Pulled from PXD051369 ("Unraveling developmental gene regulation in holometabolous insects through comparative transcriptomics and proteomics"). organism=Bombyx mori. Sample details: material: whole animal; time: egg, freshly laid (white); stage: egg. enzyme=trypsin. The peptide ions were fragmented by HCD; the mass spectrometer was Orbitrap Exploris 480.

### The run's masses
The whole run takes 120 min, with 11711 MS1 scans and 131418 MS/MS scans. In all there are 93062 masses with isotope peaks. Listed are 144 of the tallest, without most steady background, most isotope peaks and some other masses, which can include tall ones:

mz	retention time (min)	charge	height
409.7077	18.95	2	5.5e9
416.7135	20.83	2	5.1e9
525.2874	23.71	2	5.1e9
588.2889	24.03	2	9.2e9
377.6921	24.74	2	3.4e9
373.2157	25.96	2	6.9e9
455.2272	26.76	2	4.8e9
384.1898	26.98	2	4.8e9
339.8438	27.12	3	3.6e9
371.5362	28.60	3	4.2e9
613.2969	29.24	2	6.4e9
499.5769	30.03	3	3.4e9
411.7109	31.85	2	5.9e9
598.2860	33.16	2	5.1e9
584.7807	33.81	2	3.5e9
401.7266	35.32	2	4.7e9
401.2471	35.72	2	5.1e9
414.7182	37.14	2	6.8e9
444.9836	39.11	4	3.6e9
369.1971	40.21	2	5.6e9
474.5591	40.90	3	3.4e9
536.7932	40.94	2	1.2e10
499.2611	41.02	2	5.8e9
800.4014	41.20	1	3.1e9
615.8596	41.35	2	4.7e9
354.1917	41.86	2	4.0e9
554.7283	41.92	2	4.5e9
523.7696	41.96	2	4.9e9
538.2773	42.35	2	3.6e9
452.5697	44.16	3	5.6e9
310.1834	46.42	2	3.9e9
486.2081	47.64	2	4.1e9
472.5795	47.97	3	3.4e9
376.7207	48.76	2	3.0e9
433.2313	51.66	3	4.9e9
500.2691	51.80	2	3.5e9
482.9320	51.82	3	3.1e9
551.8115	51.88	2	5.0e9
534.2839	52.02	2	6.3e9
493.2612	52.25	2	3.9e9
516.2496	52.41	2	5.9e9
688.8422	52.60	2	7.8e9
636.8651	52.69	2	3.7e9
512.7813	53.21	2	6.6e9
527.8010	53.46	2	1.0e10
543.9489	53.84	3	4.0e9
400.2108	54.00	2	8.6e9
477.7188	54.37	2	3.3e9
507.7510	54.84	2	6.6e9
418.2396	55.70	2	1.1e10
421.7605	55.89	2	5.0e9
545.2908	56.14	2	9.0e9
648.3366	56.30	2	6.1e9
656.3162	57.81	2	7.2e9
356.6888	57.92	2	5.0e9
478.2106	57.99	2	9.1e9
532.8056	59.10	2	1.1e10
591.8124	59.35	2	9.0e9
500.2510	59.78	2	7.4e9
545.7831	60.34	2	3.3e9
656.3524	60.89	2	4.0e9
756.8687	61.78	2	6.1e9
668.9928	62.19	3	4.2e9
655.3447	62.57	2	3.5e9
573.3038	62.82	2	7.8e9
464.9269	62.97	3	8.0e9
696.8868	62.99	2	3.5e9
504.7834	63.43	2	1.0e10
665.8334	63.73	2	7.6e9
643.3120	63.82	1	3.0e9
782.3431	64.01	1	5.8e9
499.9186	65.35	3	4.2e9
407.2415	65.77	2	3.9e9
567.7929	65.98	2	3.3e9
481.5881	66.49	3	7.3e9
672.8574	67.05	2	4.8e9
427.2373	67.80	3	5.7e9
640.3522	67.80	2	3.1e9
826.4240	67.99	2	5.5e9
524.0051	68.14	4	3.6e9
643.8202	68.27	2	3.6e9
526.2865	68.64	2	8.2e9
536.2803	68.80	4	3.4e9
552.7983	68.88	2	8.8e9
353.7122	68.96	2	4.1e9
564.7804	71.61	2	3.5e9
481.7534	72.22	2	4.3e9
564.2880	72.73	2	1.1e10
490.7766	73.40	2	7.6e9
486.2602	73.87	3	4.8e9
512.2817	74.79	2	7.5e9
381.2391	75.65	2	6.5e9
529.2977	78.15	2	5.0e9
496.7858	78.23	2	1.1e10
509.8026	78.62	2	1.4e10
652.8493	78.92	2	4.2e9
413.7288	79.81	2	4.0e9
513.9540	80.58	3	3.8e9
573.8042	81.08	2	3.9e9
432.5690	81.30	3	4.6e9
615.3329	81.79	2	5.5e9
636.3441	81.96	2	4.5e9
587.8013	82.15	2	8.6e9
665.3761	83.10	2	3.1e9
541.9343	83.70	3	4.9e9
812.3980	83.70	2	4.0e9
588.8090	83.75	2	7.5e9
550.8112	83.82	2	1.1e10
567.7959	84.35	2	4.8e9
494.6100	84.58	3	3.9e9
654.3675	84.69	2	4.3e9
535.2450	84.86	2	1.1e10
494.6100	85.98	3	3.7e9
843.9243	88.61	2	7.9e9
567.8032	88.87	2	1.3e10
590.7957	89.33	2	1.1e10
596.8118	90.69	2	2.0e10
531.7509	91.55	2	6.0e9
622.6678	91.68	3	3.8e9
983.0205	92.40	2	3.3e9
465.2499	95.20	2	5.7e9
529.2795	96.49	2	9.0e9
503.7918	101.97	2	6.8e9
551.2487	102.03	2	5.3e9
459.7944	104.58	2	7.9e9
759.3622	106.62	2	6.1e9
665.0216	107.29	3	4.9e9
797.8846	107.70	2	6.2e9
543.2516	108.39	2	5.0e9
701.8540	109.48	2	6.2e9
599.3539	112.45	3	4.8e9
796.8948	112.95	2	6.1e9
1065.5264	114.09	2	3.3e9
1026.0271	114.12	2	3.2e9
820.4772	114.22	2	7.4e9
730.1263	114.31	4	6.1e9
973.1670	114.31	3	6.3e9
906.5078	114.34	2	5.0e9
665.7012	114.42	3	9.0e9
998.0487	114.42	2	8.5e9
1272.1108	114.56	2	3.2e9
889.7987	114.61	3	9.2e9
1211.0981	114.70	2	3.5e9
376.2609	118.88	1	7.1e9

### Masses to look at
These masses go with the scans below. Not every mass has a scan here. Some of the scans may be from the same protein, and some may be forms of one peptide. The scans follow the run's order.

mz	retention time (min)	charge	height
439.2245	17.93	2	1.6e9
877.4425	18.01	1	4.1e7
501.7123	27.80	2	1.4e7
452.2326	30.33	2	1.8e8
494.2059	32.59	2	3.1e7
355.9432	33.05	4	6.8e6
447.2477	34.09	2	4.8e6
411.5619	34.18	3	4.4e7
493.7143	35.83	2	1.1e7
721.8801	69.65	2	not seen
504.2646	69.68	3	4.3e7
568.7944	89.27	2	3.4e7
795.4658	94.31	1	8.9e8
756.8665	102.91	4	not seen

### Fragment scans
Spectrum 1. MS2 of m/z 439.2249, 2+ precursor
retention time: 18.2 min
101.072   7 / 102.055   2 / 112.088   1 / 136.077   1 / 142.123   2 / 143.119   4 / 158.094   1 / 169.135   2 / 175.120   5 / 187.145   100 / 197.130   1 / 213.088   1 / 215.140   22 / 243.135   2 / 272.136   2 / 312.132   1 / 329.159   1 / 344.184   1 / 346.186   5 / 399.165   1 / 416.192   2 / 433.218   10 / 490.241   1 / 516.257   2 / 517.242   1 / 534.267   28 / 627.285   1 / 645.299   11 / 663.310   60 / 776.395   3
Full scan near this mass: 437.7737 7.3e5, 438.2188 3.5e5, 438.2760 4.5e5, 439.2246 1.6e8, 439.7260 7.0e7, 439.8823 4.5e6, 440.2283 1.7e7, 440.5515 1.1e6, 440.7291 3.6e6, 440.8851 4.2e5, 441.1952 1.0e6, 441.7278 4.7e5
Candidate: TLETSGNR - very strong
Source protein: a variant or close relative of Low molecular mass lipoprotein 3 (LP3, Q00802)
Assigned peaks: imm. E at 102.055; imm. R-NH3 at 112.088; y1-NH3+ at 158.094; y1+ at 175.120; a2+ at 187.145; b2-H2O+ at 197.130; b2+ at 215.140; LE internal at 243.135; y2-NH3+ at 272.136; y3-NH3+ at 329.159; b3+ at 344.184; y3+ at 346.186; y4-NH3+ at 416.192; y4+ at 433.218; y5-H2O+ at 516.257; y5-NH3+ at 517.242; y5+ at 534.267; y6-H2O+ at 645.299; y6+ at 663.310; y7+ at 776.395

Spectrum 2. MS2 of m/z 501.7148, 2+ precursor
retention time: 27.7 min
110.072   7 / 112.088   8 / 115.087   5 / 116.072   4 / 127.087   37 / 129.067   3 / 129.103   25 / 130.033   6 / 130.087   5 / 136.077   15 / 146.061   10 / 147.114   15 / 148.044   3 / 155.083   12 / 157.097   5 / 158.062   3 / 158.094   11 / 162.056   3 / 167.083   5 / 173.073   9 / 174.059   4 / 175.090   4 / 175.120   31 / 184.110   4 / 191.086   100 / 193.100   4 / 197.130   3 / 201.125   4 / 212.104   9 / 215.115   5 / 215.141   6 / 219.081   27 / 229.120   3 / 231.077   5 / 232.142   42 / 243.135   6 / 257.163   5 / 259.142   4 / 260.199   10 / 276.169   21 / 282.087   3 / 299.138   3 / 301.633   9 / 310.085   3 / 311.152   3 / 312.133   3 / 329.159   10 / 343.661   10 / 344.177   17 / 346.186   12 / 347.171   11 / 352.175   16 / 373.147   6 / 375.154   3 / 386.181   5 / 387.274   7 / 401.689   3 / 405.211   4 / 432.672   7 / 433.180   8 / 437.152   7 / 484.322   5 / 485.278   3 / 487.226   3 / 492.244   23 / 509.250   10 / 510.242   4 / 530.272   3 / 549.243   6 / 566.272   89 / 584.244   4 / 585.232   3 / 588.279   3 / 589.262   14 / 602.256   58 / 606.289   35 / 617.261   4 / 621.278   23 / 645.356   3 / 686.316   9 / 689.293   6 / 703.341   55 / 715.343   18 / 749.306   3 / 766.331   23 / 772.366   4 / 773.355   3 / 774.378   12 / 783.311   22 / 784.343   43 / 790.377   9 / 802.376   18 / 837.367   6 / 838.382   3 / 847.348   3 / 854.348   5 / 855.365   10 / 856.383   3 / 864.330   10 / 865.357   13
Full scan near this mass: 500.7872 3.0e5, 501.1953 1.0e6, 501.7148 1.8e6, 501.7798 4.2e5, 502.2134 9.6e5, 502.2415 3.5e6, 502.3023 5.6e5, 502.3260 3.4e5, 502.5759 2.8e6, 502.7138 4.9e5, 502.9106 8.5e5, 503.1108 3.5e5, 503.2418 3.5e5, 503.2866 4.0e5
Candidate: M[Oxidation]SW[Oxidation]GYNGR - weak
Source protein: a variant or close relative of Low molecular mass lipoprotein 3 (LP3, Q00802), if the peptide is right
Assigned peaks: imm. R-NH3 at 112.088; imm. Y at 136.077; y1-NH3+ at 158.094; y1+ at 175.120; y2-NH3+ at 215.115; y2+ at 232.142; y3-NH3+ at 329.159; y3+ at 346.186; b3+ at 437.152; y4+ at 509.250; y5-NH3+ at 549.243; y5+ at 566.272; y7-H2O+ at 837.367

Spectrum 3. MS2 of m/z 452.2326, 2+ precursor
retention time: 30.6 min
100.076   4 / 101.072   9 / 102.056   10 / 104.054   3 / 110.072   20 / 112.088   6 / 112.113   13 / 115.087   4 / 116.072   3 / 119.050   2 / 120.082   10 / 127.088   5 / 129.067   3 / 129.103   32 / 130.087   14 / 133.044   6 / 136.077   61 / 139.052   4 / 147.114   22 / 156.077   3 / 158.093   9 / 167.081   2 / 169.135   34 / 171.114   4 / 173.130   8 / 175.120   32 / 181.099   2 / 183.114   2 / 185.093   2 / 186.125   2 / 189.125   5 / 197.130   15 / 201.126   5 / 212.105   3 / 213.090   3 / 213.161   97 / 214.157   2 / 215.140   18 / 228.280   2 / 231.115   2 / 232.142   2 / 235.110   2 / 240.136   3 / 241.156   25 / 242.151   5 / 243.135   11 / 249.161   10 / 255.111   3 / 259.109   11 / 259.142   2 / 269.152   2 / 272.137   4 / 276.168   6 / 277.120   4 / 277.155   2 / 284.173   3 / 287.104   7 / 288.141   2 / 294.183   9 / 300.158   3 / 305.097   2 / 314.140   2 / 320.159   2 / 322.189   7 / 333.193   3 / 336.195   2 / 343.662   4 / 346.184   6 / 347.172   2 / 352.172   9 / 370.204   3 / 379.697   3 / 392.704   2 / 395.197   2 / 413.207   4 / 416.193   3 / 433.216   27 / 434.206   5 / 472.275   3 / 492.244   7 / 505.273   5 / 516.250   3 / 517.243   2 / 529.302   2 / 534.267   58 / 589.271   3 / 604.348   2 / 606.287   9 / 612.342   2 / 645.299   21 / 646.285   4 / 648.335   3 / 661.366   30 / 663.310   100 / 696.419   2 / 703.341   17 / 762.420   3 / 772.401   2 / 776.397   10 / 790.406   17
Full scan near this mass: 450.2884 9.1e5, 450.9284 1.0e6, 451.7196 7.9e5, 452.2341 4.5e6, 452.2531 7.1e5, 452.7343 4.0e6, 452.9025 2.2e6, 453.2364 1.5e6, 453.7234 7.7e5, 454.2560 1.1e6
Relative to scan 1, the neutral mass is about 26.02 Da heavier. Recurring here: scan 1's y1+, y3+, y4+, y5+, y6+ and y7+. Moved by the same mass: that scan's b2+ to 241.156, b3+ to 370.204.
Candidate: [Delta:H(2)C(2)]-TLETSGNR - moderate
Source protein: a variant or close relative of Low molecular mass lipoprotein 3 (LP3, Q00802), if the peptide is right
Assigned peaks: a1+ at 100.076; imm. E at 102.056; imm. R-NH3 at 112.088; y1-NH3+ at 158.093; y1+ at 175.120; a2+ at 213.161; LE-CO internal at 215.140; b2+ at 241.156; LE internal at 243.135; y2-NH3+ at 272.137; y3+ at 346.184; b3+ at 370.204; y7-H2O++ at 379.697; y4-NH3+ at 416.193; y4+ at 433.216; y5-NH3+ at 517.243; y5+ at 534.267; y6-H2O+ at 645.299; y6-NH3+ at 646.285; y6+ at 663.310; y7+ at 776.397

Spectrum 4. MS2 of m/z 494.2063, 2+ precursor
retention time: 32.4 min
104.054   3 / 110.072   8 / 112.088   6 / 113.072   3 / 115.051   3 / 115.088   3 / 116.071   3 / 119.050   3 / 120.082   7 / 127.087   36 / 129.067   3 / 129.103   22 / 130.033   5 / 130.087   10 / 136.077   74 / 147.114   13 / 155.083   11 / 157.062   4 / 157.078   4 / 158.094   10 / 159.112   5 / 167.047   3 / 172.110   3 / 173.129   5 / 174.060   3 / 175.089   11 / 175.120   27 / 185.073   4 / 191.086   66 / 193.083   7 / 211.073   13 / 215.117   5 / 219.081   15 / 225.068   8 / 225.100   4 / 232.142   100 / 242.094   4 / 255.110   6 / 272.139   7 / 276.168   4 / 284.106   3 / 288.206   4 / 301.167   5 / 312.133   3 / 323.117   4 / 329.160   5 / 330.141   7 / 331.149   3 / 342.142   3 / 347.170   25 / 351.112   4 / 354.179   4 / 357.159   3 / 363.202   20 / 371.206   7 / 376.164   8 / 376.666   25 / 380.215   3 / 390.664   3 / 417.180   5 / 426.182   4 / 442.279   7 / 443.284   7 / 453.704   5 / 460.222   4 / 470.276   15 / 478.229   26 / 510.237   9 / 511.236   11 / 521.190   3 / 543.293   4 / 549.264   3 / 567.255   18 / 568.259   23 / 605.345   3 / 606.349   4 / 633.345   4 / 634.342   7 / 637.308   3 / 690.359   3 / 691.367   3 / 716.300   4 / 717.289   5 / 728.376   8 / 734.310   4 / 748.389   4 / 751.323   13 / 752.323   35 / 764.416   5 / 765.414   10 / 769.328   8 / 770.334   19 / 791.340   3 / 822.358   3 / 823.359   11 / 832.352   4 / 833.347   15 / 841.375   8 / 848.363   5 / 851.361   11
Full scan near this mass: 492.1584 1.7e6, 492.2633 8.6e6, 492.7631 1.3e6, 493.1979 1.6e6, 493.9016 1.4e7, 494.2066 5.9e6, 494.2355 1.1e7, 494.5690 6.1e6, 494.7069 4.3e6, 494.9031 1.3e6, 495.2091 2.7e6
Candidate: MSW[Oxidation]GYN[Deamidated]GR - very strong
Source protein: a variant or close relative of Low molecular mass lipoprotein 3 (LP3, Q00802)
Assigned peaks: imm. M at 104.054; imm. R-NH3 at 112.088; imm. Y at 136.077; y1-NH3+ at 158.094; y1+ at 175.120; a2+ at 191.086; y2-NH3+ at 215.117; b2+ at 219.081; y2+ at 232.142; y3-H2O+ at 329.160; y3-NH3+ at 330.141; y3+ at 347.170; y4+ at 510.237; y5+ at 567.255; y6+ at 769.328

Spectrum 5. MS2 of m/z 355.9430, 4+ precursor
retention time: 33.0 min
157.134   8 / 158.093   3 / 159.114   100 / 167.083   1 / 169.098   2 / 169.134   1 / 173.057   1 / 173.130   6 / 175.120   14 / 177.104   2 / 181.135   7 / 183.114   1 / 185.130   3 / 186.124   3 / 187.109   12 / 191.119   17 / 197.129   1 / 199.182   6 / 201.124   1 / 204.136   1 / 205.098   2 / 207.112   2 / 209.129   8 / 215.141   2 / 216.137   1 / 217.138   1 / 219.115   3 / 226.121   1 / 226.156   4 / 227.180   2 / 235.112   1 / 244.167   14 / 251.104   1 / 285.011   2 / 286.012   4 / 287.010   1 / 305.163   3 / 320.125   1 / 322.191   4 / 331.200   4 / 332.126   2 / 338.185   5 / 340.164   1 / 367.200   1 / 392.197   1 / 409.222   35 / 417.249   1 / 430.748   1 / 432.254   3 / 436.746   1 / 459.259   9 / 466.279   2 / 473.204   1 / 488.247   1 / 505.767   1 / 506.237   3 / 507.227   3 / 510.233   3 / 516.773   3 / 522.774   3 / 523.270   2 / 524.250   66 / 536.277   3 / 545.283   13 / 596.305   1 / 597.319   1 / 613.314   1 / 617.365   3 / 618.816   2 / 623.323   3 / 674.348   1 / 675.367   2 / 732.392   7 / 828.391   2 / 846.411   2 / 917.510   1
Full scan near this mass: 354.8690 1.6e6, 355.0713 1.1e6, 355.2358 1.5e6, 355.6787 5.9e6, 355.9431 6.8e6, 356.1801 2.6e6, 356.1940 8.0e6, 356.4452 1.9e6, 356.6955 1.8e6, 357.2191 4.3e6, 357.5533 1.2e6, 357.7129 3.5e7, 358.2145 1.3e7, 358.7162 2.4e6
Candidate: LAFGDGKDK[Carbamidomethyl]TSPK - moderate
Source protein: a variant or close relative of Low molecular mass lipoprotein 3 (LP3, Q00802), if the peptide is right
Assigned peaks: a2+ at 157.134; b2+ at 185.130; y2-H2O+ at 226.156; y2+ at 244.167; y3+ at 331.200; y7++ at 430.748; y8++ at 459.259; y9++ at 516.773; y10-H2O++ at 536.277; y10++ at 545.283; y5+ at 617.365; y11++ at 618.816; y6+ at 732.392; y8+ at 917.510

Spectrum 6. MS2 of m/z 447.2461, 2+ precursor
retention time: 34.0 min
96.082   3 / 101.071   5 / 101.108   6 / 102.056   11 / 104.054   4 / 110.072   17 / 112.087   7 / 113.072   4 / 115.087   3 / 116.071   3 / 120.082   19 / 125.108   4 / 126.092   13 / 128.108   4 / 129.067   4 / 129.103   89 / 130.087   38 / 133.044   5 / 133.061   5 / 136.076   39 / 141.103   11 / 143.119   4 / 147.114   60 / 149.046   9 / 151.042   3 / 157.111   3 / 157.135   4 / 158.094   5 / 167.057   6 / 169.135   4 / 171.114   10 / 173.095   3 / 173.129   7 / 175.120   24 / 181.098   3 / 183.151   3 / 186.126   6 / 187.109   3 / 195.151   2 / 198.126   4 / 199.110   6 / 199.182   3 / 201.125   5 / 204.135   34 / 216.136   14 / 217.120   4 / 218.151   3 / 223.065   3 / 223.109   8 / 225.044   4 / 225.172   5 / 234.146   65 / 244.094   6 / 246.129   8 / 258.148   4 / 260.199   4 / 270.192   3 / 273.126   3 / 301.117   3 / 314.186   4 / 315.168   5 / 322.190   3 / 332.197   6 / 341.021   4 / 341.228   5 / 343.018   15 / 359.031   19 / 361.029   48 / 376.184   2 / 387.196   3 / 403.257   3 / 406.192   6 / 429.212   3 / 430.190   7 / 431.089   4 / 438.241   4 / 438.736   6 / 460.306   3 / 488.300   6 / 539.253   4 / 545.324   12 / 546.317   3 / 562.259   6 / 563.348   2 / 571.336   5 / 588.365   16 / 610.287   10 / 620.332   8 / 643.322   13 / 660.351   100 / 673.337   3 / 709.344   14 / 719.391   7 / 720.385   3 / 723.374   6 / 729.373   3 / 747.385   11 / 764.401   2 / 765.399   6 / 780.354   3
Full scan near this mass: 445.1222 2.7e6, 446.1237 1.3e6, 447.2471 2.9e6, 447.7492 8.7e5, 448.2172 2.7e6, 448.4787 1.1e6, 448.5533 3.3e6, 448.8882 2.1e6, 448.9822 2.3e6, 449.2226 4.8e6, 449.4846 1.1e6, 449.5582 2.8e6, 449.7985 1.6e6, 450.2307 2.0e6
Candidate: RIAFGDSK - very strong
Source protein: a variant or close relative of Low molecular mass lipoprotein 3 (LP3, Q00802)
Assigned peaks: imm. K at 101.108; imm. R-NH3 at 112.087; imm. F at 120.082; y1-H2O+ at 129.103; y1-NH3+ at 130.087; y1+ at 147.114; y2-H2O+ at 216.136; y2-NH3+ at 217.120; y2+ at 234.146; b2+ at 270.192; IAF internal at 332.197; b3+ at 341.228; y4+ at 406.192; precursor-H2O++ at 438.241; precursor-NH3++ at 438.736; a4+ at 460.306; b4+ at 488.300; b5+ at 545.324; b6-NH3+ at 643.322; b6+ at 660.351; a7+ at 719.391; b7-H2O+ at 729.373; b7+ at 747.385

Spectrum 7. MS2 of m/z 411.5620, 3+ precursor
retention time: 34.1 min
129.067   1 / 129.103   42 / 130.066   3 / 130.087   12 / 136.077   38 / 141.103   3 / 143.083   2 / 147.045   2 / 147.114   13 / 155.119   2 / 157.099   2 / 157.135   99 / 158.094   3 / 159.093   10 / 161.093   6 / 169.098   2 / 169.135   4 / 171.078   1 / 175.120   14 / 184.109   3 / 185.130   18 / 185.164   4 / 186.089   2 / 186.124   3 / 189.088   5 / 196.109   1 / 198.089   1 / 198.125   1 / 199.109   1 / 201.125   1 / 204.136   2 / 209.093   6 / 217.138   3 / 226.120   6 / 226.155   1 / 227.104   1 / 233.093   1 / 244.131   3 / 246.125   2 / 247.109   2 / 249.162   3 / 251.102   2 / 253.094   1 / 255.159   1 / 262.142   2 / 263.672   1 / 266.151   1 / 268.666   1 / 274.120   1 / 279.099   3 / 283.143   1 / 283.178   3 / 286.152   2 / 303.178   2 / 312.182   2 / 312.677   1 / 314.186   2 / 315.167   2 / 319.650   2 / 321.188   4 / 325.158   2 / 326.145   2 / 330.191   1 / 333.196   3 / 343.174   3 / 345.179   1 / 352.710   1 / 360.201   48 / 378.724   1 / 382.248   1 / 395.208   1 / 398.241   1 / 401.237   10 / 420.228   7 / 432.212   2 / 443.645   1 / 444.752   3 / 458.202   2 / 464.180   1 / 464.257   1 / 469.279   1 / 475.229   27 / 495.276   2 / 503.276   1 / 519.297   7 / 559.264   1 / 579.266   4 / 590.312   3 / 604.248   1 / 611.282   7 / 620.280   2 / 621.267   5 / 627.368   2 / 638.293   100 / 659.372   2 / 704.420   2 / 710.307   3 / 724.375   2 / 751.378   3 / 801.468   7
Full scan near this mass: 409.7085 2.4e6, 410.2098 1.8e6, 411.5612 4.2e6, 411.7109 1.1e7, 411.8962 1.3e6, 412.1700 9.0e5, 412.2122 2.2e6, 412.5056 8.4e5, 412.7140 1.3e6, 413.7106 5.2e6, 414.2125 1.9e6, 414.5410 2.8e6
Candidate: DKTSPK[Carbamidomethyl]VSWK - weak
Source protein: a variant or close relative of Low molecular mass lipoprotein 3 (LP3, Q00802), if the peptide is right
Assigned peaks: y1-H2O+ at 129.103; y1-NH3+ at 130.087; y1+ at 147.114; imm. W at 159.093; b2-H2O+ at 226.120; b2-NH3+ at 227.104; b2+ at 244.131; y2+ at 333.196; b3+ at 345.179; y5++ at 352.710; y6++ at 401.237; y3+ at 420.228; b4+ at 432.212; y7++ at 444.752; y8++ at 495.276; y4+ at 519.297; y5+ at 704.420; y6+ at 801.468

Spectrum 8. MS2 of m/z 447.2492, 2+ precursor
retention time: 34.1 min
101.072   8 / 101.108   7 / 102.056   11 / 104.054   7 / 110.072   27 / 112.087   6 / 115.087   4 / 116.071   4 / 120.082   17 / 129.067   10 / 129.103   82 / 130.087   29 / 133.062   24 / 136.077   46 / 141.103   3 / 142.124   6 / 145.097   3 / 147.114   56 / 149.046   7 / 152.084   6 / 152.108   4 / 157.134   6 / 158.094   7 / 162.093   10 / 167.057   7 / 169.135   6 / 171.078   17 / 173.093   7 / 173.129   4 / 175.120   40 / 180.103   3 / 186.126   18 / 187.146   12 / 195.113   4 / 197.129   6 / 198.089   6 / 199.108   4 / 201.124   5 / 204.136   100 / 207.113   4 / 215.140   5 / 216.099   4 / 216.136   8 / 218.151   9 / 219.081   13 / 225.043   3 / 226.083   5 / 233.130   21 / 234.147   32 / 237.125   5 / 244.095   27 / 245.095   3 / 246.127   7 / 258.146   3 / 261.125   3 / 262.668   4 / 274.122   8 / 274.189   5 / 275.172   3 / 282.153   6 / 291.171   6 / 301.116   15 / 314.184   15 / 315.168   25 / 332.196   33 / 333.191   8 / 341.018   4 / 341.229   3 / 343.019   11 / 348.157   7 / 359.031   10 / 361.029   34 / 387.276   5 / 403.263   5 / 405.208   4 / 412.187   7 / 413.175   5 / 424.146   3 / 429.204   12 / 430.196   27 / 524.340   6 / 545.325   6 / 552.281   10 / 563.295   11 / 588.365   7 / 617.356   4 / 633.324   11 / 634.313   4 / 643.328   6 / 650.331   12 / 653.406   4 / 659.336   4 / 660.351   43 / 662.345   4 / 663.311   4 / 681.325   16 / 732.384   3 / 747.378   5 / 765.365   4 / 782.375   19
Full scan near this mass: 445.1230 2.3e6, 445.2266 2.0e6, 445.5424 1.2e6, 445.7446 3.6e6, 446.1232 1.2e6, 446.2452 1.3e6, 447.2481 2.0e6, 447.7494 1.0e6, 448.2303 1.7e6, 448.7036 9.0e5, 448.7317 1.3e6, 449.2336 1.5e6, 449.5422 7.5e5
The same precursor as scan 6 and at about the same time. Shared peaks include scan 6's b3+, b5+, b6+, b7+, y1+ and y2+.
Candidate: RIAFGDSK - strong
Source protein: a variant or close relative of Low molecular mass lipoprotein 3 (LP3, Q00802)
Assigned peaks: imm. K at 101.108; imm. R-NH3 at 112.087; imm. F at 120.082; y1-H2O+ at 129.103; y1-NH3+ at 130.087; y1+ at 147.114; y2-H2O+ at 216.136; y2+ at 234.147; b3+ at 341.229; b5+ at 545.325; b6-NH3+ at 643.328; b6+ at 660.351; b7+ at 747.378

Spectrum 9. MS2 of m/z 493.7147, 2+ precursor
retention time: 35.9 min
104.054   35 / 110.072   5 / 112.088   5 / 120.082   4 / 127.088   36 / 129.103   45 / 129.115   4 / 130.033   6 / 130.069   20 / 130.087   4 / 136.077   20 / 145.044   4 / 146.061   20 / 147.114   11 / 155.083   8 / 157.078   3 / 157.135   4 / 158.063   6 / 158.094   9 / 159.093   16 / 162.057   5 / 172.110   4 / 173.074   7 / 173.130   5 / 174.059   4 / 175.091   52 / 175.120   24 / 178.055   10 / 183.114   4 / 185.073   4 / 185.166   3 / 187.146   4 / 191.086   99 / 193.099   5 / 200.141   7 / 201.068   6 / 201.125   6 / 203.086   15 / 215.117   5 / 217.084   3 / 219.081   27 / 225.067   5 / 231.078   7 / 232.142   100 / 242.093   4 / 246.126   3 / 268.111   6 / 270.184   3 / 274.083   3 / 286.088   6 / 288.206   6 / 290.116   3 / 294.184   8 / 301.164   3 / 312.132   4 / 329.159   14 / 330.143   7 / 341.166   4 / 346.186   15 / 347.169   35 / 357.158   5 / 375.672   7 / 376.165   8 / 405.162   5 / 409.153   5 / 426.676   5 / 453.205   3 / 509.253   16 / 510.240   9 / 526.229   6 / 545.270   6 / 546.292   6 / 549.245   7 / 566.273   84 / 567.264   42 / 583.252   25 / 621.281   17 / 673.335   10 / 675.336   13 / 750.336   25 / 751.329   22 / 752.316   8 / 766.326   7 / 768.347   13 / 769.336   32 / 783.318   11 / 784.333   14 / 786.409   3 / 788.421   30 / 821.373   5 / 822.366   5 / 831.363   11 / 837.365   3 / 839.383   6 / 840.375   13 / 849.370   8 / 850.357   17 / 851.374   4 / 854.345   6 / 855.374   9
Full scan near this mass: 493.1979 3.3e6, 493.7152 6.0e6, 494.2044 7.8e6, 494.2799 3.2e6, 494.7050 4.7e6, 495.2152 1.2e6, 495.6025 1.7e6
Against scan 4, the neutral mass is about 0.98 Da lighter. Recurring here: scan 4's b2+, y1+ and y2+. Moved by the same mass: that scan's y3+ to 346.186, y4+ to 509.253, y5+ to 566.273, y6+ to 768.347.
Candidate: MSW[Oxidation]GYNGR - very strong
Source protein: a variant or close relative of Low molecular mass lipoprotein 3 (LP3, Q00802)
Assigned peaks: imm. M at 104.054; imm. R-NH3 at 112.088; imm. R at 129.115; imm. Y at 136.077; y1-NH3+ at 158.094; imm. W at 159.093; y1+ at 175.120; a2+ at 191.086; b2-H2O+ at 201.068; y2-NH3+ at 215.117; b2+ at 219.081; y2+ at 232.142; y3-NH3+ at 329.159; y3+ at 346.186; y6-NH3++ at 376.165; y4+ at 509.253; y5-NH3+ at 549.245; y5+ at 566.273; y6-NH3+ at 751.329; y6+ at 768.347; y7-H2O+ at 837.365; y7+ at 855.374

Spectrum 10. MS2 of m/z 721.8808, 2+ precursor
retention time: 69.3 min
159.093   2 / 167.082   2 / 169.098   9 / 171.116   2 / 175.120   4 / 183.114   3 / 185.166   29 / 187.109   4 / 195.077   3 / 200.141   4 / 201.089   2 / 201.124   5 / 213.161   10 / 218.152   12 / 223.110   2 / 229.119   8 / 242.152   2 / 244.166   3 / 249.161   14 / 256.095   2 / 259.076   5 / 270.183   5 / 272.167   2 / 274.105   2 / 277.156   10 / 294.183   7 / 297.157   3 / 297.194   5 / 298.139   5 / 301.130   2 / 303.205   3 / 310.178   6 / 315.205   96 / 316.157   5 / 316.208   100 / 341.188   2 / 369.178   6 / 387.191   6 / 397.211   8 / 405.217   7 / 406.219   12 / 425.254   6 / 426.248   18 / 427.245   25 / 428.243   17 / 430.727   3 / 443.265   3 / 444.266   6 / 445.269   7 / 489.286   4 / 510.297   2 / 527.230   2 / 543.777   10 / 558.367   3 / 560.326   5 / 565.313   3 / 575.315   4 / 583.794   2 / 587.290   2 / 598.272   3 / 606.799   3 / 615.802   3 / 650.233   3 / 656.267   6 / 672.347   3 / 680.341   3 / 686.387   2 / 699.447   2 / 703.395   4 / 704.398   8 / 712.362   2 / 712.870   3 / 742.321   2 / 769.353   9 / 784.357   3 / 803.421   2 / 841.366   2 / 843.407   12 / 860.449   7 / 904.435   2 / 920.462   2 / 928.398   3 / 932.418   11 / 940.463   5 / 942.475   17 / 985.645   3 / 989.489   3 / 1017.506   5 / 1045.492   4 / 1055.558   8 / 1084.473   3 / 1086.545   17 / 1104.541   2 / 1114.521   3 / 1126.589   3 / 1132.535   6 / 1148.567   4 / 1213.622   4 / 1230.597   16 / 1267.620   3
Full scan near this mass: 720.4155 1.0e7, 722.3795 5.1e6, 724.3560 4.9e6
Candidate: VIGSPEHYAWGVK - very strong
Source protein: a variant or close relative of Low molecular mass lipoprotein 3 (LP3, Q00802)
Assigned peaks: imm. W at 159.093; a2+ at 185.166; b2+ at 213.161; b3+ at 270.183; y3+ at 303.205; y7++ at 430.727; y4+ at 489.286; y9++ at 543.777; y5+ at 560.326; y10++ at 587.290; y11-H2O++ at 606.799; y11++ at 615.802; y12++ at 672.347; precursor-H2O++ at 712.870; y7+ at 860.449; y8+ at 989.489; y9+ at 1086.545; y11+ at 1230.597

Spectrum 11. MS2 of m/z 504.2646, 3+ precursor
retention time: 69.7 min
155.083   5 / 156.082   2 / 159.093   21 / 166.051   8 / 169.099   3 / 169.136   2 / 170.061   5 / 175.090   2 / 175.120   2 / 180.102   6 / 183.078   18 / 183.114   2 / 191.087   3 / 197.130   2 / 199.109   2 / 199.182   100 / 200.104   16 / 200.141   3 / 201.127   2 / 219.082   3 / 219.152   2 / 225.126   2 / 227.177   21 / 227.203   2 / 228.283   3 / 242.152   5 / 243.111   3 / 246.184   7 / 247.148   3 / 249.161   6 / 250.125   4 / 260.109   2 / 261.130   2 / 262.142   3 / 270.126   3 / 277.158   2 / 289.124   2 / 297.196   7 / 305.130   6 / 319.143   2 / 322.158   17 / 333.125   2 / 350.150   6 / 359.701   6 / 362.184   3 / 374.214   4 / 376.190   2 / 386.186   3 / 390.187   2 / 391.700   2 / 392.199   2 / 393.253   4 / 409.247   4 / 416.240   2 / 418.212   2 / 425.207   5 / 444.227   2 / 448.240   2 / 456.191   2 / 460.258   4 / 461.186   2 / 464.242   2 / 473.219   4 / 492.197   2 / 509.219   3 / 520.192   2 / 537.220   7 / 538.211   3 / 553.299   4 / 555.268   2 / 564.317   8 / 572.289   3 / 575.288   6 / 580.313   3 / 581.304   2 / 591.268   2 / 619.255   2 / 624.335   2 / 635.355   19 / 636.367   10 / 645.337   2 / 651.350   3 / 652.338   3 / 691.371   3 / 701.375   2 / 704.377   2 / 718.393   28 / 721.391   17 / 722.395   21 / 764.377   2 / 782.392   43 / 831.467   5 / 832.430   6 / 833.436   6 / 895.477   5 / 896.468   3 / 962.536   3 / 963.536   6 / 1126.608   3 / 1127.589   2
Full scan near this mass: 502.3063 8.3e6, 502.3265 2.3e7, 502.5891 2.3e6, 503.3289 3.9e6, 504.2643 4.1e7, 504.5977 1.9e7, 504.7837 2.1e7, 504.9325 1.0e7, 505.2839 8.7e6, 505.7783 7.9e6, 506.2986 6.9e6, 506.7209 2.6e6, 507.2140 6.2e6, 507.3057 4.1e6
Candidate: AQWYLQPAKYDK - very strong
Source protein: a variant or close relative of Low molecular mass lipoprotein 3 (LP3, Q00802)
Assigned peaks: imm. W at 159.093; b2-NH3+ at 183.078; b2+ at 200.104; y2+ at 262.142; y4++ at 277.158; b3+ at 386.186; y3+ at 425.207; y4+ at 553.299; y5+ at 624.335; y6-NH3+ at 704.377; y6+ at 721.391; y7-NH3+ at 832.430; y8+ at 962.536
Likely also present: LIM[Oxidation]AGNFVK/2 at m/z 504.78, with b2+ at 227.177; y2+ at 246.184; b3+ at 374.214; y3+ at 393.253; y5+ at 564.317; y6+ at 635.355; y7+ at 782.392; y8+ at 895.477

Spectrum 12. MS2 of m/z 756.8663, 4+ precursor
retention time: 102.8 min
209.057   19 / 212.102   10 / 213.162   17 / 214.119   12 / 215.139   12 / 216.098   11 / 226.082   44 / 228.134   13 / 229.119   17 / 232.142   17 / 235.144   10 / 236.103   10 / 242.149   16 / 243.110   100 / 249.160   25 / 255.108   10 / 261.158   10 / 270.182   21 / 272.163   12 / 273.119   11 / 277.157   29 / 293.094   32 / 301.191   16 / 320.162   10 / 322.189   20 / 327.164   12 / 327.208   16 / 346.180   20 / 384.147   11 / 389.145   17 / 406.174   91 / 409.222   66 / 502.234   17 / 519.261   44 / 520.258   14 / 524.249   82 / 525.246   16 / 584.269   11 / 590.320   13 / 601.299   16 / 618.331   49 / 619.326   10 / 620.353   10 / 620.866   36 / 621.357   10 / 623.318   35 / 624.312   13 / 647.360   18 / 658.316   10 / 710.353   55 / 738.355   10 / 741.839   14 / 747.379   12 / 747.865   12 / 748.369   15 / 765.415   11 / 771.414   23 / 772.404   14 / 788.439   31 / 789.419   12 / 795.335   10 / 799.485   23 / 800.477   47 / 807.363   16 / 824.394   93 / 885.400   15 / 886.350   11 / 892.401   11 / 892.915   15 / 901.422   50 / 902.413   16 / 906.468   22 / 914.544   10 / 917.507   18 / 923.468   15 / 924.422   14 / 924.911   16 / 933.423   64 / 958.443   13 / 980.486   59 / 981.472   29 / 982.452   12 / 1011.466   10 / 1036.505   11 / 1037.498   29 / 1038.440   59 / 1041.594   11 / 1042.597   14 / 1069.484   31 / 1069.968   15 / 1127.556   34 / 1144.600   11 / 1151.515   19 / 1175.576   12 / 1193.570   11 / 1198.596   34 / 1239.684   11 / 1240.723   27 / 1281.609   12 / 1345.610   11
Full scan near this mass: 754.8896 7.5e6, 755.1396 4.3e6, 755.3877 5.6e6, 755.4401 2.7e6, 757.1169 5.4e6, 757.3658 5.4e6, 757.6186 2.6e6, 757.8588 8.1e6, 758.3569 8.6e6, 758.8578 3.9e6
Candidate: NQYLVLGVGTNPNGDHM[Oxidation]AFGVNSVDSFR - very strong
Source protein: a variant or close relative of Low molecular mass lipoprotein 3 (LP3, Q00802)
Assigned peaks: NP internal at 212.102; LV internal at 213.162; VN internal at 214.119; TN internal at 216.098; b2-NH3+ at 226.082; b2+ at 243.110; YL-CO internal at 249.160; VLG internal at 270.182; GTN internal at 273.119; YL internal at 277.157; y2+ at 322.189; b3-NH3+ at 389.145; b3+ at 406.174; y3+ at 409.222; b4-NH3+ at 502.234; b4+ at 519.261; y4+ at 524.249; b5-NH3+ at 601.299; b5+ at 618.331; y5+ at 623.318; y6+ at 710.353; b7-NH3+ at 771.414; b7+ at 788.439; y7-NH3+ at 807.363; y7+ at 824.394; y17-CH4SO++ at 901.422; y8+ at 923.468; y17-H2O++ at 924.422; y17-NH3++ at 924.911; y17++ at 933.423; y9+ at 980.486; y20++ at 1069.484; y10+ at 1127.556; y11+ at 1198.596

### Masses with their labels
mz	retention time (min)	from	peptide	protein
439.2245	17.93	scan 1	TLETSGNR	a variant or close relative of LP3
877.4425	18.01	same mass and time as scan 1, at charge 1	TLETSGNR	a variant or close relative of LP3
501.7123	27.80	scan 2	M[Oxidation]SW[Oxidation]GYNGR (only a guess)	a variant or close relative of LP3, if the peptide is right
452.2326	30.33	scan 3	[Delta:H(2)C(2)]-TLETSGNR (uncertain)	a variant or close relative of LP3, if the peptide is right
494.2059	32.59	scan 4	MSW[Oxidation]GYN[Deamidated]GR	a variant or close relative of LP3
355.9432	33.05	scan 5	LAFGDGKDK[Carbamidomethyl]TSPK (uncertain)	a variant or close relative of LP3, if the peptide is right
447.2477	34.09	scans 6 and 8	RIAFGDSK	a variant or close relative of LP3
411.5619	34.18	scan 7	DKTSPK[Carbamidomethyl]VSWK (only a guess)	a variant or close relative of LP3, if the peptide is right
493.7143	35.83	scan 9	MSW[Oxidation]GYNGR	a variant or close relative of LP3
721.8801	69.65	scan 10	VIGSPEHYAWGVK	a variant or close relative of LP3
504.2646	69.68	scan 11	AQWYLQPAKYDK	a variant or close relative of LP3
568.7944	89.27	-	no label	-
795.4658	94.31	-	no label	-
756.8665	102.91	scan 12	NQYLVLGVGTNPNGDHM[Oxidation]AFGVNSVDSFR	a variant or close relative of LP3

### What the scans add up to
- Scans 1, 4, 6, 8, 9, 10, 11 and 12: 6 peptides of Low molecular mass lipoprotein 3 (LP3, Q00802) or of its close relatives. Scans 2, 3, 5 and 7 may belong here too.